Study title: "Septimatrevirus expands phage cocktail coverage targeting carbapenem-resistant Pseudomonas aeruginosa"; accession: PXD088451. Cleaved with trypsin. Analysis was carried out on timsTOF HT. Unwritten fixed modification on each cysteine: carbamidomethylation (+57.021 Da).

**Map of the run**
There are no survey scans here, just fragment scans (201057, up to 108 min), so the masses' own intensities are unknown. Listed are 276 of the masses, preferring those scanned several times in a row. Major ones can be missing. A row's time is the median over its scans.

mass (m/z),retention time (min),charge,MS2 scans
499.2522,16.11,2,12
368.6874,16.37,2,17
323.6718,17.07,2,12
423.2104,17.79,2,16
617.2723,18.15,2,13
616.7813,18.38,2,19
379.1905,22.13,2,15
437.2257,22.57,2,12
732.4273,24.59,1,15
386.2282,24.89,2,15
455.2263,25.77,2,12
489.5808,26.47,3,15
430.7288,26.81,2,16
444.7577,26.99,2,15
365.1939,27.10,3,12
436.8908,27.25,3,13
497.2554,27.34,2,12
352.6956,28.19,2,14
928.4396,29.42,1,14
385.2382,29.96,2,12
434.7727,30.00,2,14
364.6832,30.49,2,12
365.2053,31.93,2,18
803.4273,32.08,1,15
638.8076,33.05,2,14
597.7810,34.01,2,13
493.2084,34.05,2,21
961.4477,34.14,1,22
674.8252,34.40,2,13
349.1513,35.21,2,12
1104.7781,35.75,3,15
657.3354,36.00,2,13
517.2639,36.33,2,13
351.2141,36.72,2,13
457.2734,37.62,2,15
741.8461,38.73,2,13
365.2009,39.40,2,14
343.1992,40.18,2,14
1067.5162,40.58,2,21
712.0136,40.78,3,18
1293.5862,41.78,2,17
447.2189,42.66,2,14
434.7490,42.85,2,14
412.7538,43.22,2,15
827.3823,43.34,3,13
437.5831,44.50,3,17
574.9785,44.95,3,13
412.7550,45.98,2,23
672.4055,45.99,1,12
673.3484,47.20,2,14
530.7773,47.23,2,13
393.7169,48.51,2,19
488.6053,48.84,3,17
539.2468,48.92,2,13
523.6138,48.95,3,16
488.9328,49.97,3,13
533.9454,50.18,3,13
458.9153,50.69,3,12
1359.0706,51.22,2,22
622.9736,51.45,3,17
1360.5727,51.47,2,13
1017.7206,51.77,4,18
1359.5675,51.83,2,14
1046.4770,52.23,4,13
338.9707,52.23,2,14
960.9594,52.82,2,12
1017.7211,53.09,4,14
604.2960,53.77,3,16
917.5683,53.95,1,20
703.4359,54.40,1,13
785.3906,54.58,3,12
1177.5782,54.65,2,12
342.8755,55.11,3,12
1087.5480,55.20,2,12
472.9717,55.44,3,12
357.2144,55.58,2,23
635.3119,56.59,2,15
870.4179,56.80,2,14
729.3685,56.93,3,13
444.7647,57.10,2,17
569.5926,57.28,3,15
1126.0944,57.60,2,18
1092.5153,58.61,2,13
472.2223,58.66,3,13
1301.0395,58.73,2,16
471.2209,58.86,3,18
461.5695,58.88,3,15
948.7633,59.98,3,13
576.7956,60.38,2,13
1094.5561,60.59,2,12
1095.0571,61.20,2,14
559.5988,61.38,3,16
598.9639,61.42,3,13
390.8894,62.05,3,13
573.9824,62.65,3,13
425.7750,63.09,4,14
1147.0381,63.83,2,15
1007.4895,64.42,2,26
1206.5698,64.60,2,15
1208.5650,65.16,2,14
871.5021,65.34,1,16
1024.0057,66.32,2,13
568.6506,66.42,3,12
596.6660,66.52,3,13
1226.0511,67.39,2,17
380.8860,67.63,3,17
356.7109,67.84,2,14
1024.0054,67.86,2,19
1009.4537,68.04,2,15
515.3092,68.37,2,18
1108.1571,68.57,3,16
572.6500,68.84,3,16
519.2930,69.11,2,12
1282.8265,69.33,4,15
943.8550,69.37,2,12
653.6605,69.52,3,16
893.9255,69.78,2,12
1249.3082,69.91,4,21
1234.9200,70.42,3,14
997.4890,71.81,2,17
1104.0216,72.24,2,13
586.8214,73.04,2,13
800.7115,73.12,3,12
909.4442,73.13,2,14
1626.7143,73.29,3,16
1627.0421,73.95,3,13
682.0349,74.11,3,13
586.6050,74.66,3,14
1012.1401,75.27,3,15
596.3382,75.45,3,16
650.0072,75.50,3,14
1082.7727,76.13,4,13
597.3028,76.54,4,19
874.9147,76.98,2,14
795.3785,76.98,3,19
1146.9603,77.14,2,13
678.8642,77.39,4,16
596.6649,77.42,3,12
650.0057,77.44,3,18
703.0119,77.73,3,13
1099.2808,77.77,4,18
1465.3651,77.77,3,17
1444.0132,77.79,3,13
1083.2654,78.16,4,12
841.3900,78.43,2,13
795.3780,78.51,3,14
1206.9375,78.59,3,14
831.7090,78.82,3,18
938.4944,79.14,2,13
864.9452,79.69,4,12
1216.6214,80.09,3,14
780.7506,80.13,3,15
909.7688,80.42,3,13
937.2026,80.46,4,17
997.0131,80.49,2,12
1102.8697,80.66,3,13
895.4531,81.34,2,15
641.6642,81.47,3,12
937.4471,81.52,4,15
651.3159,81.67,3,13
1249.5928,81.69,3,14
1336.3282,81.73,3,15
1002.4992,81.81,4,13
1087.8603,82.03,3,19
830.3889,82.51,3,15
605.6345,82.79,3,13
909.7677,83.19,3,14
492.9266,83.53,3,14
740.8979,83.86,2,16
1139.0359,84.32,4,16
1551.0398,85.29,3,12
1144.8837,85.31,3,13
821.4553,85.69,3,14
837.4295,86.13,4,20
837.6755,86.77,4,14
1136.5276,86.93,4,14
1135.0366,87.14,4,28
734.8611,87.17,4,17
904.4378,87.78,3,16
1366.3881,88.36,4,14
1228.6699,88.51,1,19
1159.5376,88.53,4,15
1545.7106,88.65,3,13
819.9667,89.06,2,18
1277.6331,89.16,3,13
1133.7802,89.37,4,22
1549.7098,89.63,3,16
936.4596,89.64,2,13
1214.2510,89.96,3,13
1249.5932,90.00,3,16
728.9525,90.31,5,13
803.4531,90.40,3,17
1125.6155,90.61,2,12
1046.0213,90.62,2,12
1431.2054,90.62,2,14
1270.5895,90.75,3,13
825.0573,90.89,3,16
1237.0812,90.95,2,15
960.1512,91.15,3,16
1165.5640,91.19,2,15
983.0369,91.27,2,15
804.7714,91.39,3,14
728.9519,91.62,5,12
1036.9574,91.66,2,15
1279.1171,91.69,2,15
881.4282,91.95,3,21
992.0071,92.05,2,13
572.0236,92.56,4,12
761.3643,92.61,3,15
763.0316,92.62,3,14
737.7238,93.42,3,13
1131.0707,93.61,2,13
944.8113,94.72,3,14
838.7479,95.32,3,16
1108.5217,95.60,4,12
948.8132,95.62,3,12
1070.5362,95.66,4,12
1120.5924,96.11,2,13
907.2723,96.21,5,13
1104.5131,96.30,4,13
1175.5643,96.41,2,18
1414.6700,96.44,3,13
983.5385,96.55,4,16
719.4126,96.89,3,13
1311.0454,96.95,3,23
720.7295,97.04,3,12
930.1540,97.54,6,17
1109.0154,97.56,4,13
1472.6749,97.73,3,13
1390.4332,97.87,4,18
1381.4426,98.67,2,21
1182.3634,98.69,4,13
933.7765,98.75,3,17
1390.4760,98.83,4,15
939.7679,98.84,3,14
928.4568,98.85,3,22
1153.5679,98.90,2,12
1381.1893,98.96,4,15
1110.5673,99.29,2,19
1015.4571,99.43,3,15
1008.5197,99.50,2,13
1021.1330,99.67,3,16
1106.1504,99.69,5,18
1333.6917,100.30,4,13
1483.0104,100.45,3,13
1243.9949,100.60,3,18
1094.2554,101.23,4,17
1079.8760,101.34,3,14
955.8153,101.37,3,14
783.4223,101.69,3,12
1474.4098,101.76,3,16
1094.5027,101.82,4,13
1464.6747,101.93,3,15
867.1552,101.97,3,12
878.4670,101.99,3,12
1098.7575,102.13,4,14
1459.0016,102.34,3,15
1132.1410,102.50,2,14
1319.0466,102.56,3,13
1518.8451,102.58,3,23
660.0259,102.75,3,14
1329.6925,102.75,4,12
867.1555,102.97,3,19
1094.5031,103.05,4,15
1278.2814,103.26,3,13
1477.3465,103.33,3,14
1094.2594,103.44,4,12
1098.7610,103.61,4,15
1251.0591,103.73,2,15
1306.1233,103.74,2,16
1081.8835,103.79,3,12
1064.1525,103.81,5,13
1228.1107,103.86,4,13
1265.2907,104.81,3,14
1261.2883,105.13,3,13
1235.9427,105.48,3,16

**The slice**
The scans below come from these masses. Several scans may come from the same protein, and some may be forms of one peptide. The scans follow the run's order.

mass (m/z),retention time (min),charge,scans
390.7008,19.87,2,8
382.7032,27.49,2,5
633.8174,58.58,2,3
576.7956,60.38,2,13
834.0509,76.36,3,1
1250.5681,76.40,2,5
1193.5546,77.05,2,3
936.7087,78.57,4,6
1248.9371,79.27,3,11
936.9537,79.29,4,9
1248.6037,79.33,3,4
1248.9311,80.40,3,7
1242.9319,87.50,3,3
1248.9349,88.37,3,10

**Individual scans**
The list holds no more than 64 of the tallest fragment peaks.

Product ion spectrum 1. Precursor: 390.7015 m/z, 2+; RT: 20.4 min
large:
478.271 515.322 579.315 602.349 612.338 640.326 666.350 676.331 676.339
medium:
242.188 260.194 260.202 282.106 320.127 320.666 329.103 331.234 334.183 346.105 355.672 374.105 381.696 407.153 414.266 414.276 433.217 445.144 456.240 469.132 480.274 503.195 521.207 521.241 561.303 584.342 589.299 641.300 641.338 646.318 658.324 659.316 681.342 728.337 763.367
Proposed sequence: NSTM[Oxidation]AIK - very high
Source protein: Baseplate protein J-like barrel domain-containing protein (A0A6M4B7M4, Pseudomonas phage Epa15)
Peak labels: 260.194 y2; 331.234 y3; 478.271 y4; 579.315 y5; 666.350 y6; 521.207 b5; 242.188 y2-H2O; 515.322 y5-CH4SO; 561.303 y5-H2O; 602.349 y6-CH4SO; 503.195 b5-H2O; 381.696 precursor-H2O(2+); 320.127 TM[Oxidation]A internal

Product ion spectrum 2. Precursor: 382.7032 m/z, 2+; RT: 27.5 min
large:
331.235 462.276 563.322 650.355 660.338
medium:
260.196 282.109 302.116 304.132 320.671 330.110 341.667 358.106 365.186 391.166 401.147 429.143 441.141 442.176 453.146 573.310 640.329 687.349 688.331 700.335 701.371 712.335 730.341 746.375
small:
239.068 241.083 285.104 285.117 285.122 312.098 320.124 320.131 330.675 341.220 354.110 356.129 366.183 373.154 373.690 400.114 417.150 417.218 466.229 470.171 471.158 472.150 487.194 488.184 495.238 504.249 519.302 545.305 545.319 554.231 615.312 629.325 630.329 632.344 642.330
Relative to scan 1, the neutral mass is about 16.00 Da lighter. The peaks in common include that scan's y2 and y3. Shifted by that mass: that scan's y4 to 462.276, y5 to 563.322, y6 to 650.355.
Proposed sequence: NSTMAIK - very high
Source protein: Baseplate protein J-like barrel domain-containing protein (A0A6M4B7M4, Pseudomonas phage Epa15)
Peak labels: 260.196 y2; 331.235 y3; 462.276 y4; 563.322 y5; 650.355 y6; 545.305 y5-H2O; 632.344 y6-H2O; 285.117 b3-H2O; 417.150 b4-NH3; 487.194 b5-H2O; 488.184 b5-NH3; 304.132 TMA internal; 391.166 STMA internal; 417.218 TMAI internal

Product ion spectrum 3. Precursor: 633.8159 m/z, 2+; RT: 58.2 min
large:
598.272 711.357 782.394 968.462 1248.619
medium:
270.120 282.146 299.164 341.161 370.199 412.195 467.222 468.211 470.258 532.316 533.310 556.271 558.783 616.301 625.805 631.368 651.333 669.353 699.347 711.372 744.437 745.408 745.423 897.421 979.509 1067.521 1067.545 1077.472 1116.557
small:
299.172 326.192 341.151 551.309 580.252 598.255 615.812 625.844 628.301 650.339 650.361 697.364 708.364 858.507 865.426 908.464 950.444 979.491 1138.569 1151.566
Proposed sequence: QAVADALWAAHN - very high
Source protein: Baseplate protein J-like barrel domain-containing protein (A0A6M4B7M4, Pseudomonas phage Epa15)
Peak labels: 270.120 y2; 341.161 y3; 412.195 y4; 598.272 y5; 711.357 y6; 782.394 y7; 897.421 y8; 968.462 y9; 1067.521 y10; 1138.569 y11; 299.172 b3; 556.271 b6; 669.353 b7; 950.444 y9-H2O; 282.146 b3-NH3; 467.222 b5-H2O; 468.211 b5-NH3; 908.464 b9-H2O; 979.491 b10-H2O; 1116.557 b11-H2O; 558.783 b11-H2O(2+)

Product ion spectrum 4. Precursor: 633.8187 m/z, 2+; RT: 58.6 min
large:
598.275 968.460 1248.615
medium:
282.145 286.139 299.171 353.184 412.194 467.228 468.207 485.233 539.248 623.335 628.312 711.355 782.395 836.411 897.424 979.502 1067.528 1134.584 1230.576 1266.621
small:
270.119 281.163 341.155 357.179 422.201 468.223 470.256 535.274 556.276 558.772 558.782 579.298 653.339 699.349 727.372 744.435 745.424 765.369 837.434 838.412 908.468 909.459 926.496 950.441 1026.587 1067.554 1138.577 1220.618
The same precursor as scan 3 and at about the same time. Recurring here: that scan's y4, y5, y6, y7, y8, y9, y10 and y11.
Proposed sequence: QAVADALWAAHN - very high
Source protein: Baseplate protein J-like barrel domain-containing protein (A0A6M4B7M4, Pseudomonas phage Epa15)
Peak labels: 270.119 y2; 341.155 y3; 412.194 y4; 598.275 y5; 711.355 y6; 782.395 y7; 897.424 y8; 968.460 y9; 1067.528 y10; 1138.577 y11; 299.171 b3; 485.233 b5; 556.276 b6; 1134.584 b11; 765.369 y7-NH3; 950.441 y9-H2O; 281.163 b3-H2O; 282.145 b3-NH3; 353.184 b4-NH3; 467.228 b5-H2O; 468.207 b5-NH3; 539.248 b6-NH3; 837.434 b8-H2O; 838.412 b8-NH3; 908.468 b9-H2O; 909.459 b9-NH3; 979.502 b10-H2O; 558.782 b11-H2O(2+); 1266.621 precursor; 286.139 VAD internal; 357.179 AVAD internal

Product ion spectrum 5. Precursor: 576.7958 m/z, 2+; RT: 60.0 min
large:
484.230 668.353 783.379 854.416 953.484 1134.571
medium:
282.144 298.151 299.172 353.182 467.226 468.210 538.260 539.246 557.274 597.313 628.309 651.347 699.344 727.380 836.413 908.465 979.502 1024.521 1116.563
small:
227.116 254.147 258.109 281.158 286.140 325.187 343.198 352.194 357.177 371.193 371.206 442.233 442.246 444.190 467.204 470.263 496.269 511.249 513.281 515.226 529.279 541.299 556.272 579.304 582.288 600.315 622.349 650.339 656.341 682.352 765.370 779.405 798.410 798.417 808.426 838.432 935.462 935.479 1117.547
Compared with scan 3, this peptide measures about 114.04 Da lighter. The peaks in common include scan 3's b3 and b6. Moved by the same mass: scan 3's y3 to 227.116 (y2 here), y4 to 298.151 (y3 here), y5 to 484.230 (y4 here), y6 to 597.313 (y5 here), y7 to 668.353 (y6 here).
Proposed sequence: QAVADALWAAH - very high
Source protein: Baseplate protein J-like barrel domain-containing protein (A0A6M4B7M4, Pseudomonas phage Epa15)
Peak labels: 227.116 y2; 298.151 y3; 484.230 y4; 597.313 y5; 668.353 y6; 783.379 y7; 854.416 y8; 953.484 y9; 1024.521 y10; 299.172 b3; 556.272 b6; 765.370 y7-H2O; 836.413 y8-H2O; 935.479 y9-H2O; 281.158 b3-H2O; 282.144 b3-NH3; 352.194 b4-H2O; 353.182 b4-NH3; 467.226 b5-H2O; 468.210 b5-NH3; 538.260 b6-H2O; 539.246 b6-NH3; 651.347 b7-H2O; 908.465 b9-H2O; 979.502 b10-H2O; 258.109 ADA internal; 286.140 VAD internal; 357.177 AVAD internal; 371.193 ADAL internal; 371.206 ALW internal; 442.246 ALWA internal

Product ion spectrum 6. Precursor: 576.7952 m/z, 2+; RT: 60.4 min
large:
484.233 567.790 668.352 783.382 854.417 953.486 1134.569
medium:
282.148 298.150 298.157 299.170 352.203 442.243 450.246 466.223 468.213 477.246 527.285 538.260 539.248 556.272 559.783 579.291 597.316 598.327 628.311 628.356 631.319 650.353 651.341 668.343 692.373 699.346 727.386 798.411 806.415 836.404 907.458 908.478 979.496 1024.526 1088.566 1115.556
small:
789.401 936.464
Same precursor as scan 5 and at about the same time. Shared peaks include scan 5's y3, y4, y5, y6, y7, y8, y9 and y10.
Proposed sequence: QAVADALWAAH - very high
Source protein: Baseplate protein J-like barrel domain-containing protein (A0A6M4B7M4, Pseudomonas phage Epa15)
Peak labels: 298.150 y3; 484.233 y4; 597.316 y5; 668.352 y6; 783.382 y7; 854.417 y8; 953.486 y9; 477.246 y9(2+); 1024.526 y10; 299.170 b3; 556.272 b6; 466.223 y4-H2O; 836.404 y8-H2O; 282.148 b3-NH3; 352.203 b4-H2O; 468.213 b5-NH3; 538.260 b6-H2O; 539.248 b6-NH3; 651.341 b7-H2O; 979.496 b10-H2O; 567.790 precursor-H2O(2+); 442.243 ALWA internal

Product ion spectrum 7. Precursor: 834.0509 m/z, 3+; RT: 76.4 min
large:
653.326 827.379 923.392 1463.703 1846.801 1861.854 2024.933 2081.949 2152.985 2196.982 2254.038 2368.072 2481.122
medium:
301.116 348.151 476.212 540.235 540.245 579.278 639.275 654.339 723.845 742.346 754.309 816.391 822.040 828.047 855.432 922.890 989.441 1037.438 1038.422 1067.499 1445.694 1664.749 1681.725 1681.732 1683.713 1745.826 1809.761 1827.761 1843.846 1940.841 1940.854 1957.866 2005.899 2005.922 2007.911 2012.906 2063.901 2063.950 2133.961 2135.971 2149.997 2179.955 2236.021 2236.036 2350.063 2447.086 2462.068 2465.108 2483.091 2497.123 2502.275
Proposed sequence: QAVADALWAAHNGGTPWDYGATNN - high
Source protein: Baseplate protein J-like barrel domain-containing protein (A0A6M4B7M4, Pseudomonas phage Epa15)
Peak labels: 348.151 y3; 476.212 y5; 639.275 y6; 754.309 y7; 1037.438 y9; 855.432 b8; 653.326 b13(2+); 1463.703 b15; 1861.854 b18; 2024.933 b19; 2081.949 b20; 2152.985 b21; 2254.038 b22; 2368.072 b23; 1445.694 b15-H2O; 723.845 b15-NH3(2+); 1843.846 b18-H2O; 2007.911 b19-NH3; 2063.950 b20-H2O; 2135.971 b21-NH3; 2236.021 b22-H2O; 2350.063 b23-H2O; 828.047 precursor-H2O(3+)

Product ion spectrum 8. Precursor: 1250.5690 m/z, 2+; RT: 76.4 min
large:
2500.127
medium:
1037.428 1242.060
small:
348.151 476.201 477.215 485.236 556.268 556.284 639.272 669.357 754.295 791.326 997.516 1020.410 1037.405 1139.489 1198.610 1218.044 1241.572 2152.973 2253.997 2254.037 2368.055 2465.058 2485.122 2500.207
The same neutral mass as scan 7, in a different charge state and at about the same time. Recurring here: scan 7's b21, b22, b23, y3, y5, y6, y7 and y9.
Proposed sequence: QAVADALWAAHNGGTPWDYGATNN - high
Source protein: Baseplate protein J-like barrel domain-containing protein (A0A6M4B7M4, Pseudomonas phage Epa15)
Peak labels: 348.151 y3; 476.201 y5; 639.272 y6; 754.295 y7; 1037.428 y9; 485.236 b5; 556.268 b6; 669.357 b7; 997.516 b10; 2152.973 b21; 2254.037 b22; 2368.055 b23; 1020.410 y9-NH3; 1241.572 precursor-H2O(2+); 1242.060 precursor-NH3(2+); 2500.127 precursor

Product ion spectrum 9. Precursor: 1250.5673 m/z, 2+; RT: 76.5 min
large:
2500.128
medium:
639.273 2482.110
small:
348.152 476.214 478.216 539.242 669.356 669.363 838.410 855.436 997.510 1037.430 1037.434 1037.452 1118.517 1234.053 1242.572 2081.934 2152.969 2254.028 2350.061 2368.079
The same precursor as scan 8 and at about the same time. The peaks in common include that scan's b7, b10, b21, b22, b23, y3, y6 and y9.
Proposed sequence: QAVADALWAAHNGGTPWDYGATNN - high
Source protein: Baseplate protein J-like barrel domain-containing protein (A0A6M4B7M4, Pseudomonas phage Epa15)
Peak labels: 348.152 y3; 476.214 y5; 639.273 y6; 1037.434 y9; 669.356 b7; 855.436 b8; 997.510 b10; 2081.934 b20; 2152.969 b21; 2254.028 b22; 2368.079 b23; 539.242 b6-NH3; 838.410 b8-NH3; 1118.517 b22-H2O(2+); 2350.061 b23-H2O; 2500.128 precursor

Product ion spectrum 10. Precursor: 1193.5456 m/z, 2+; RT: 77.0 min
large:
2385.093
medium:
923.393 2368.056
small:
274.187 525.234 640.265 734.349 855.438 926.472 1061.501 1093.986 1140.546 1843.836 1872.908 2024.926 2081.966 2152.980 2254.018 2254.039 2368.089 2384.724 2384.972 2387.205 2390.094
Relative to scan 9, this peptide measures about 114.04 Da lighter. Recurring here: that scan's b8, b20, b21 and b22. Moved by the same mass: scan 9's y6 to 525.234 (y5 here), y9 to 923.393 (y8 here).
Proposed sequence: QAVADALWAAHNGGTPWDYGATN - high
Source protein: Baseplate protein J-like barrel domain-containing protein (A0A6M4B7M4, Pseudomonas phage Epa15)
Peak labels: 525.234 y5; 640.265 y6; 923.393 y8; 1093.986 y21(2+); 855.438 b8; 926.472 b9; 2024.926 b19; 2081.966 b20; 2152.980 b21; 2254.039 b22; 1843.836 b18-H2O

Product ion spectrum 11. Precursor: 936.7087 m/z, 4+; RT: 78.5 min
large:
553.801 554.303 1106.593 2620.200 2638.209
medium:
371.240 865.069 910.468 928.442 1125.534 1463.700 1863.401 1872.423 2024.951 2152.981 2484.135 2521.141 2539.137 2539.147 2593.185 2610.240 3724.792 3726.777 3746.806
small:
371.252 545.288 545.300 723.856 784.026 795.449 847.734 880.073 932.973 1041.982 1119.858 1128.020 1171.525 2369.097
Proposed sequence: QAVADALWAAHNGGTPWDYGATNNGVPVDGPNGVPVR - high
Source protein: Baseplate protein J-like barrel domain-containing protein (A0A6M4B7M4, Pseudomonas phage Epa15)
Peak labels: 371.240 y3; 795.449 y8; 910.468 y9; 1106.593 y11; 553.801 y11(2+); 2610.240 y26; 1125.534 y33(3+); 1463.700 b15; 2152.981 b21; 2539.137 b25; 2638.209 b26; 545.288 y11-NH3(2+); 932.973 y19-H2O(2+); 2593.185 y26-NH3; 2521.141 b25-H2O; 2620.200 b26-H2O; 554.303 y11(2+) M+1

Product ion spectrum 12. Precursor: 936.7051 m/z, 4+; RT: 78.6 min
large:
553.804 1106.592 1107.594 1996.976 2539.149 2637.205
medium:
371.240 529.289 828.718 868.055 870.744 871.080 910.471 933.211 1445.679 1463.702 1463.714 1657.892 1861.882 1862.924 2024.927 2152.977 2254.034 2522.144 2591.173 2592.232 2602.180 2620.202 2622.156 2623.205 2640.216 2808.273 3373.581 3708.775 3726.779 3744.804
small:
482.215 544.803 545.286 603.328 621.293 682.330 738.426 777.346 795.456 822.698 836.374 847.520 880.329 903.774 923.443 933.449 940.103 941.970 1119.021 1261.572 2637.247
Same precursor as scan 11 and at about the same time. The peaks in common include that scan's b15, b21, b25, y3, y8, y9, y11 and y11(2+).
Proposed sequence: QAVADALWAAHNGGTPWDYGATNNGVPVDGPNGVPVR - high
Source protein: Baseplate protein J-like barrel domain-containing protein (A0A6M4B7M4, Pseudomonas phage Epa15)
Peak labels: 371.240 y3; 738.426 y7; 795.456 y8; 910.471 y9; 1106.592 y11; 553.804 y11(2+); 603.328 y12(2+); 941.970 y19(2+); 940.103 y28(3+); 1463.702 b15; 1861.882 b18; 2024.927 b19; 2152.977 b21; 2254.034 b22; 2539.149 b25; 3373.581 b34; 544.803 y11-H2O(2+); 545.286 y11-NH3(2+); 933.449 y19-NH3(2+); 2592.232 y26-H2O; 1445.679 b15-H2O; 1119.021 b22-NH3(2+); 2522.144 b25-NH3; 1261.572 b25-NH3(2+); 2620.202 b26-H2O

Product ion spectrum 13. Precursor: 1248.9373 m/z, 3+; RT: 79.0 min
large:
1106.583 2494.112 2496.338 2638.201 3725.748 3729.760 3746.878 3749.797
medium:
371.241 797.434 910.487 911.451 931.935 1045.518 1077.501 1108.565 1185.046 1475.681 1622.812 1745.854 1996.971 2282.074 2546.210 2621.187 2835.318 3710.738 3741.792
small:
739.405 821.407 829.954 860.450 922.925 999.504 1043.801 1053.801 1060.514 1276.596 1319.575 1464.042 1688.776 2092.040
Proposed sequence: QAVADALWAAHN[Deamidated]GGTPWDYGATNNGVPVDGPNGVPVR - very low
Source protein: Baseplate protein J-like barrel domain-containing protein (A0A6M4B7M4, Pseudomonas phage Epa15), if the peptide is right
Peak labels: 371.241 y3; 910.487 y9; 1106.583 y11; 860.450 y18(2+); 999.504 y20(2+); 931.935 b18(2+); 1077.501 b21(2+); 1185.046 b23(2+); 2835.318 b28; 1475.681 b29(2+); 922.925 b18-H2O(2+); 2621.187 b26-H2O

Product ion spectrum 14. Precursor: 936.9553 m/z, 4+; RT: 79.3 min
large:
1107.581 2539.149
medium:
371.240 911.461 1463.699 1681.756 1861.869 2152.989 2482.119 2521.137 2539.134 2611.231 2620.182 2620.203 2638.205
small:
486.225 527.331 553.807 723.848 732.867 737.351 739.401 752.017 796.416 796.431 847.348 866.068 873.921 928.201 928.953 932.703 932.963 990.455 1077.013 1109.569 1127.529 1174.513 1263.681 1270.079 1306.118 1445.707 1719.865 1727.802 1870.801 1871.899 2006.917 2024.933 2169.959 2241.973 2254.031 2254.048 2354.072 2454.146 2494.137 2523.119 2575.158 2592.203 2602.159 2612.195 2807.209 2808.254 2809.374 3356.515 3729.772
Relative to scan 11, this peptide measures about 0.99 Da heavier. Shared peaks include that scan's b15, b21, b25, b26 and y3. Shifted by that mass: scan 11's y8 to 796.431, y9 to 911.461, y11 to 1107.581, y26 to 2611.231.
Proposed sequence: QAVADALWAAHNGGTPWDYGATNNGVPVDGPN[Deamidated]GVPVR - high
Source protein: Baseplate protein J-like barrel domain-containing protein (A0A6M4B7M4, Pseudomonas phage Epa15)
Peak labels: 371.240 y3; 527.331 y5; 739.401 y7; 796.431 y8; 911.461 y9; 1107.581 y11; 1263.681 y13; 2611.231 y26; 1306.118 y26(2+); 1445.707 y29(2+); 1463.699 b15; 873.921 b17(2+); 1861.869 b18; 2024.933 b19; 2152.989 b21; 1077.013 b21(2+); 2254.031 b22; 1127.529 b22(2+); 2482.119 b24; 2539.134 b25; 1270.079 b25(2+); 2638.205 b26; 723.848 b15-NH3(2+); 2006.917 b19-H2O; 2521.137 b25-H2O; 2620.203 b26-H2O; 3356.515 b34-H2O; 1727.802 b35-NH3(2+); 932.703 precursor-NH3(4+)

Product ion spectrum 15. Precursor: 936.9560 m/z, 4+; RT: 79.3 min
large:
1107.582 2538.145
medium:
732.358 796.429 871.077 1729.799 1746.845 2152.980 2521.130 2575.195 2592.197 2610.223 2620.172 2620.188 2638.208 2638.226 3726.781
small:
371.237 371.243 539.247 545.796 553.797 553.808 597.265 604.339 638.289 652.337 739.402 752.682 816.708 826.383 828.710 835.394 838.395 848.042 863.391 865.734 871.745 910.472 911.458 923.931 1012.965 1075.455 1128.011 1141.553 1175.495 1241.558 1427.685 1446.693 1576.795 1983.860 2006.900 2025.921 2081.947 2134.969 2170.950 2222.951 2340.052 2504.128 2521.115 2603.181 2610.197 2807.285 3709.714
The same precursor as scan 14 and at about the same time. Recurring here: that scan's b21, b26, y3, y7, y8, y9 and y11.
Proposed sequence: QAVADALWAAHNGGTPWDYGATNNGVPVDGPN[Deamidated]GVPVR - moderate
Source protein: Baseplate protein J-like barrel domain-containing protein (A0A6M4B7M4, Pseudomonas phage Epa15), if the peptide is right
Peak labels: 371.243 y3; 739.402 y7; 796.429 y8; 911.458 y9; 1107.582 y11; 1141.553 y22(2+); 732.358 b15(2+); 1746.845 b17; 1012.965 b19(2+); 2081.947 b20; 2152.980 b21; 1241.558 b24(2+); 2638.208 b26; 539.247 b6-NH3; 652.337 b7-NH3; 838.395 b8-NH3; 1446.693 b15-NH3; 1729.799 b17-NH3; 2006.900 b19-H2O; 2134.969 b21-H2O; 2521.130 b25-H2O; 2620.188 b26-H2O; 2610.223 a26

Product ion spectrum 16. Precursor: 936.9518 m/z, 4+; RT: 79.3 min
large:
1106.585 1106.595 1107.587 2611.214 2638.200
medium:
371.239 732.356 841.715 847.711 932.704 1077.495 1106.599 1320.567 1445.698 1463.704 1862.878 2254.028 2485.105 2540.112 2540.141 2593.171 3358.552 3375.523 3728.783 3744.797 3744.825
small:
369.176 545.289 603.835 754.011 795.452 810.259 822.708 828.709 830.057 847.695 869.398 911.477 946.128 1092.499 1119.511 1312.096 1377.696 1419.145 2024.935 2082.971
Same precursor as scan 14 and at about the same time. A modification may sit on another residue here, which would move the fragments between the two sites. Shared peaks include scan 14's b15, b19, b22, y3, y26 and y29(2+).
Proposed sequence: QAVADALWAAHNGGTPWDYGATNN[Deamidated]GVPVDGPNGVPVR - moderate
Source protein: Baseplate protein J-like barrel domain-containing protein (A0A6M4B7M4, Pseudomonas phage Epa15), if the peptide is right
Peak labels: 371.239 y3; 795.452 y8; 1106.595 y11; 1377.696 y14; 2611.214 y26; 1445.698 y29(2+); 3375.523 y33; 1463.704 b15; 732.356 b15(2+); 2024.935 b19; 2254.028 b22; 2540.112 b25; 545.289 y11-NH3(2+); 2593.171 y26-H2O; 3358.552 y33-NH3; 932.704 precursor-NH3(4+); 3744.797 precursor; 369.176 N[Deamidated]GVP internal

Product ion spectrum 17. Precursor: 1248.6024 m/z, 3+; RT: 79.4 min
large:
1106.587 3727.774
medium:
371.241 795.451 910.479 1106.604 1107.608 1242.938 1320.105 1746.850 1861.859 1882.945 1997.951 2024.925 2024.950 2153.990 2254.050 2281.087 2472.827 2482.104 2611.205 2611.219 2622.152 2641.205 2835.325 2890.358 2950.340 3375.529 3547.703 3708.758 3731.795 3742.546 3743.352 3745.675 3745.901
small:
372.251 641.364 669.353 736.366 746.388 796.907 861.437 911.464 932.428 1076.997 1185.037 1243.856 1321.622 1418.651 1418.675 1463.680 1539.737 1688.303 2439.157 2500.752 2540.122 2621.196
The same neutral mass as scan 12, in a different charge state. Recurring here: scan 12's b15, b18, b19, b22, y3, y8, y9 and y11.
Proposed sequence: QAVADALWAAHNGGTPWDYGATNNGVPVDGPNGVPVR - high
Source protein: Baseplate protein J-like barrel domain-containing protein (A0A6M4B7M4, Pseudomonas phage Epa15)
Peak labels: 371.241 y3; 641.364 y6; 795.451 y8; 910.479 y9; 1106.604 y11; 1882.945 y19; 1997.951 y20; 2281.087 y22; 2439.157 y24; 669.353 b7; 1463.680 b15; 1746.850 b17; 1861.859 b18; 2024.925 b19; 1076.997 b21(2+); 2254.050 b22; 2482.104 b24; 2621.196 b26-NH3; 1242.938 precursor-NH3(3+)

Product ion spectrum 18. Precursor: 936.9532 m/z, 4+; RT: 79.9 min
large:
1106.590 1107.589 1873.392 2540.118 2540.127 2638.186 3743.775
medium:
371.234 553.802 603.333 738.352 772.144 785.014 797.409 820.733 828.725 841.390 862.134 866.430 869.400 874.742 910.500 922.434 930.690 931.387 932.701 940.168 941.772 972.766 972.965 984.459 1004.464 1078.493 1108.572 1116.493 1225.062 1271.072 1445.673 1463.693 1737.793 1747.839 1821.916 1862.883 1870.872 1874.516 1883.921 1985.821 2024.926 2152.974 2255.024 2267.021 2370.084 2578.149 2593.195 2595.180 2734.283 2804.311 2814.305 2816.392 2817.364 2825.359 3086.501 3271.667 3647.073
Proposed sequence: QAVADALWAAHNGGTPWDYGATNN[Deamidated]GVPVDGPNGVPVR - low; alternatively QAVADALWAAHNGGTPWDYGATN[Deamidated]NGVPVDGPNGVPVR - very low
The doubt is over which residue is modified.
Source protein: Baseplate protein J-like barrel domain-containing protein (A0A6M4B7M4, Pseudomonas phage Epa15), if the peptide is right
Peak labels (top candidate): 371.234 y3; 1106.590 y11; 553.802 y11(2+); 603.333 y12(2+); 1883.921 y19; 1445.673 y29(2+); 1463.693 b15; 2024.926 b19; 2152.974 b21; 2540.118 b25; 2593.195 y26-H2O; 922.434 b18-H2O(2+); 932.701 precursor-NH3(4+)

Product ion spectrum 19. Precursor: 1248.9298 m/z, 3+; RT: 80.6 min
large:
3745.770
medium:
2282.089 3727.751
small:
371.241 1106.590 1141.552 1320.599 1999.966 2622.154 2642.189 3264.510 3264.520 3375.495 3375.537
Proposed sequence: QAVADALWAAHNGGTPWDYGATNN[Deamidated]GVPVDGPNGVPVR - low; alternatively QAVADALWAAHNGGTPWDYGATN[Deamidated]NGVPVDGPNGVPVR - very low
The doubt is over which residue is modified.
Source protein: Baseplate protein J-like barrel domain-containing protein (A0A6M4B7M4, Pseudomonas phage Epa15), if the peptide is right
Peak labels (top candidate): 371.241 y3; 1106.590 y11; 2282.089 y22; 1141.552 y22(2+); 3375.537 y33; 2622.154 b26-NH3

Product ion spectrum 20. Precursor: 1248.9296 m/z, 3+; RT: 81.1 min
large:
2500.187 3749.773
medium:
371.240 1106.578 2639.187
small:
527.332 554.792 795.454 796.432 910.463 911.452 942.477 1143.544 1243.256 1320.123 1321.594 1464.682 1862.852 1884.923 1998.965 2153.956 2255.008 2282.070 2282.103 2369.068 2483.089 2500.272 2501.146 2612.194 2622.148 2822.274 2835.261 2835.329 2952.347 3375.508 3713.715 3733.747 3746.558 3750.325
Relative to scan 11, this peptide measures about 0.96 Da heavier. Recurring here: scan 11's y3, y8, y9 and y11. Shifted by that mass: that scan's b15 to 1464.682, b21 to 2153.956, b26 to 2639.187.
Proposed sequence: QAVADALWAAHN[Deamidated]GGTPWDYGATNNGVPVDGPNGVPVR - moderate; alternatively QAVADALWAAHNGGTPWDYGATNN[Deamidated]GVPVDGPNGVPVR - very low; alternatively QAVADALWAAHNGGTPWDYGATNNGVPVDGPN[Deamidated]GVPVR - very low
The doubt is over which residue is modified.
Source protein: Baseplate protein J-like barrel domain-containing protein (A0A6M4B7M4, Pseudomonas phage Epa15), if the peptide is right
Peak labels (top candidate): 371.240 y3; 527.332 y5; 795.454 y8; 910.463 y9; 1106.578 y11; 1464.682 b15; 1862.852 b18; 2153.956 b21; 2255.008 b22; 2369.068 b23; 2483.089 b24; 2639.187 b26; 1320.123 b26(2+); 2835.329 b28; 2622.148 b26-NH3; 1243.256 precursor-NH3(3+)

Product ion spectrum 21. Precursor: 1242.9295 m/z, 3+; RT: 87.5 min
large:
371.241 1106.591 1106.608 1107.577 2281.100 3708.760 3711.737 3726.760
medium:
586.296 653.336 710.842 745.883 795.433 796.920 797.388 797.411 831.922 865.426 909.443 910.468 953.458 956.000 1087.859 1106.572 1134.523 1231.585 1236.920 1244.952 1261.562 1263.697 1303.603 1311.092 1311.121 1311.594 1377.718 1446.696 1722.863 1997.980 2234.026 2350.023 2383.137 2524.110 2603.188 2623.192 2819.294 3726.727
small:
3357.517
Against scan 17, this peptide measures about 17.02 Da lighter. The peaks in common include scan 17's y3, y8, y9, y11, y20 and y22.
Proposed sequence: [Gln->pyro-Glu]-QAVADALWAAHNGGTPWDYGATNNGVPVDGPNGVPVR - high
Source protein: Baseplate protein J-like barrel domain-containing protein (A0A6M4B7M4, Pseudomonas phage Epa15)
Peak labels: 371.241 y3; 795.433 y8; 910.468 y9; 1106.591 y11; 745.883 y15(2+); 831.922 y17(2+); 1997.980 y20; 2281.100 y22; 909.443 b9; 1231.585 b12; 1446.696 b15; 1261.562 b25(2+); 1311.092 b26(2+); 3357.517 y33-NH3; 2603.188 b26-H2O; 1236.920 precursor-H2O(3+); 3726.760 precursor; 1311.594 b26(2+) M+1

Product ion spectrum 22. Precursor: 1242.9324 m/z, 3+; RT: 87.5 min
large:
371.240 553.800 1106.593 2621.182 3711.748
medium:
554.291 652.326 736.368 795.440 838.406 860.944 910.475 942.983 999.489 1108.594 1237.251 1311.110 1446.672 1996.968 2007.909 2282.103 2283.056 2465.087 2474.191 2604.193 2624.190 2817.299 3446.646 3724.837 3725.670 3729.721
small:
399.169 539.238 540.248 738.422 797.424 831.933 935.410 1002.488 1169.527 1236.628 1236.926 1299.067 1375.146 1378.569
The same precursor as scan 21 and at about the same time. The peaks in common include that scan's b15, b26(2+), y3, y8, y9, y11 and y17(2+).
Proposed sequence: [Gln->pyro-Glu]-QAVADALWAAHNGGTPWDYGATNNGVPVDGPNGVPVR - high
Source protein: Baseplate protein J-like barrel domain-containing protein (A0A6M4B7M4, Pseudomonas phage Epa15)
Peak labels: 371.240 y3; 738.422 y7; 795.440 y8; 910.475 y9; 1106.593 y11; 553.800 y11(2+); 831.933 y17(2+); 999.489 y20(2+); 539.238 b6; 652.326 b7; 838.406 b8; 1446.672 b15; 2007.909 b19; 2465.087 b24; 2621.182 b26; 1311.110 b26(2+); 2817.299 b28; 2604.193 b26-NH3; 1236.926 precursor-H2O(3+); 1237.251 precursor-NH3(3+); 399.169 PWD internal

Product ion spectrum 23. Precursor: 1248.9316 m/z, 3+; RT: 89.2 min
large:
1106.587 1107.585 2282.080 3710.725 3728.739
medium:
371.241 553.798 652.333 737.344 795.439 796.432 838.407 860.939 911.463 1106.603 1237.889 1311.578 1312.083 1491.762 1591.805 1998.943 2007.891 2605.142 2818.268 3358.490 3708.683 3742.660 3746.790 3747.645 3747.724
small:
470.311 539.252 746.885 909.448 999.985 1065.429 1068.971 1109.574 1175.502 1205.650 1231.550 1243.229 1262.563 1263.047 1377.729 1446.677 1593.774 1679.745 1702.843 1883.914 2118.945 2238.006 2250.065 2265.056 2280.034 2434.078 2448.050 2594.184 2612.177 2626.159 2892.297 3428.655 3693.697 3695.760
The same neutral mass as scan 14, in a different charge state, but 10 min later. Shared peaks include that scan's y3, y8, y9 and y11.
Proposed sequence: QAVADALWAAHNGGTPWDYGATNNGVPVDGPN[Deamidated]GVPVR - moderate
Source protein: Baseplate protein J-like barrel domain-containing protein (A0A6M4B7M4, Pseudomonas phage Epa15), if the peptide is right
Peak labels: 371.241 y3; 470.311 y4; 796.432 y8; 911.463 y9; 1107.585 y11; 1377.729 y14; 1491.762 y15; 860.939 y18(2+); 1883.914 y19; 1998.943 y20; 999.985 y20(2+); 2282.080 y22; 1702.843 y18-H2O; 2265.056 y22-NH3; 2594.184 y26-NH3; 3428.655 y34-H2O; 539.252 b6-NH3; 652.333 b7-NH3; 838.407 b8-NH3; 909.448 b9-NH3; 1446.677 b15-NH3; 2007.891 b19-NH3

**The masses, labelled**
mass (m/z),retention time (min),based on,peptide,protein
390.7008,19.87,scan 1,NSTM[Oxidation]AIK,Baseplate protein J-like barrel domain-containing protein (A0A6M4B7M4)
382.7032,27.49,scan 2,NSTMAIK,Baseplate protein J-like barrel domain-containing protein (A0A6M4B7M4)
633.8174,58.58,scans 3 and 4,QAVADALWAAHN,Baseplate protein J-like barrel domain-containing protein (A0A6M4B7M4)
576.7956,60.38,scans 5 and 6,QAVADALWAAH,Baseplate protein J-like barrel domain-containing protein (A0A6M4B7M4)
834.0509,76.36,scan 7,QAVADALWAAHNGGTPWDYGATNN,Baseplate protein J-like barrel domain-containing protein (A0A6M4B7M4)
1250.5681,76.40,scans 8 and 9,QAVADALWAAHNGGTPWDYGATNN,Baseplate protein J-like barrel domain-containing protein (A0A6M4B7M4)
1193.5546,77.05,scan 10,QAVADALWAAHNGGTPWDYGATN,Baseplate protein J-like barrel domain-containing protein (A0A6M4B7M4)
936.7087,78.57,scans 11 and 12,QAVADALWAAHNGGTPWDYGATNNGVPVDGPNGVPVR,Baseplate protein J-like barrel domain-containing protein (A0A6M4B7M4)
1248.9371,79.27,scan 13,QAVADALWAAHN[Deamidated]GGTPWDYGATNNGVPVDGPNGVPVR (only a guess),"Baseplate protein J-like barrel domain-containing protein (A0A6M4B7M4), if the peptide is right"
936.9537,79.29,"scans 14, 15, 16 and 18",QAVADALWAAHNGGTPWDYGATNNGVPVDGPN[Deamidated]GVPVR,Baseplate protein J-like barrel domain-containing protein (A0A6M4B7M4)
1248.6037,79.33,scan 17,QAVADALWAAHNGGTPWDYGATNNGVPVDGPNGVPVR,Baseplate protein J-like barrel domain-containing protein (A0A6M4B7M4)
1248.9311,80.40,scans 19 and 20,QAVADALWAAHN[Deamidated]GGTPWDYGATNNGVPVDGPNGVPVR (uncertain),"Baseplate protein J-like barrel domain-containing protein (A0A6M4B7M4), if the peptide is right"
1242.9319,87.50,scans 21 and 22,[Gln->pyro-Glu]-QAVADALWAAHNGGTPWDYGATNNGVPVDGPNGVPVR,Baseplate protein J-like barrel domain-containing protein (A0A6M4B7M4)
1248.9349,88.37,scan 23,QAVADALWAAHNGGTPWDYGATNNGVPVDGPN[Deamidated]GVPVR (uncertain),"Baseplate protein J-like barrel domain-containing protein (A0A6M4B7M4), if the peptide is right"

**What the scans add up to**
- Scans 1, 2, 3, 4, 5, 6, 7, 8, 9, 10, 11, 12, 14, 17, 21 and 22: 6 peptides of Baseplate protein J-like barrel domain-containing protein (A0A6M4B7M4, Pseudomonas phage Epa15). These scans cover residues 204-210 and 257-293 of its 417 residues. Scans 13, 15, 16, 18, 19, 20 and 23 may belong here too.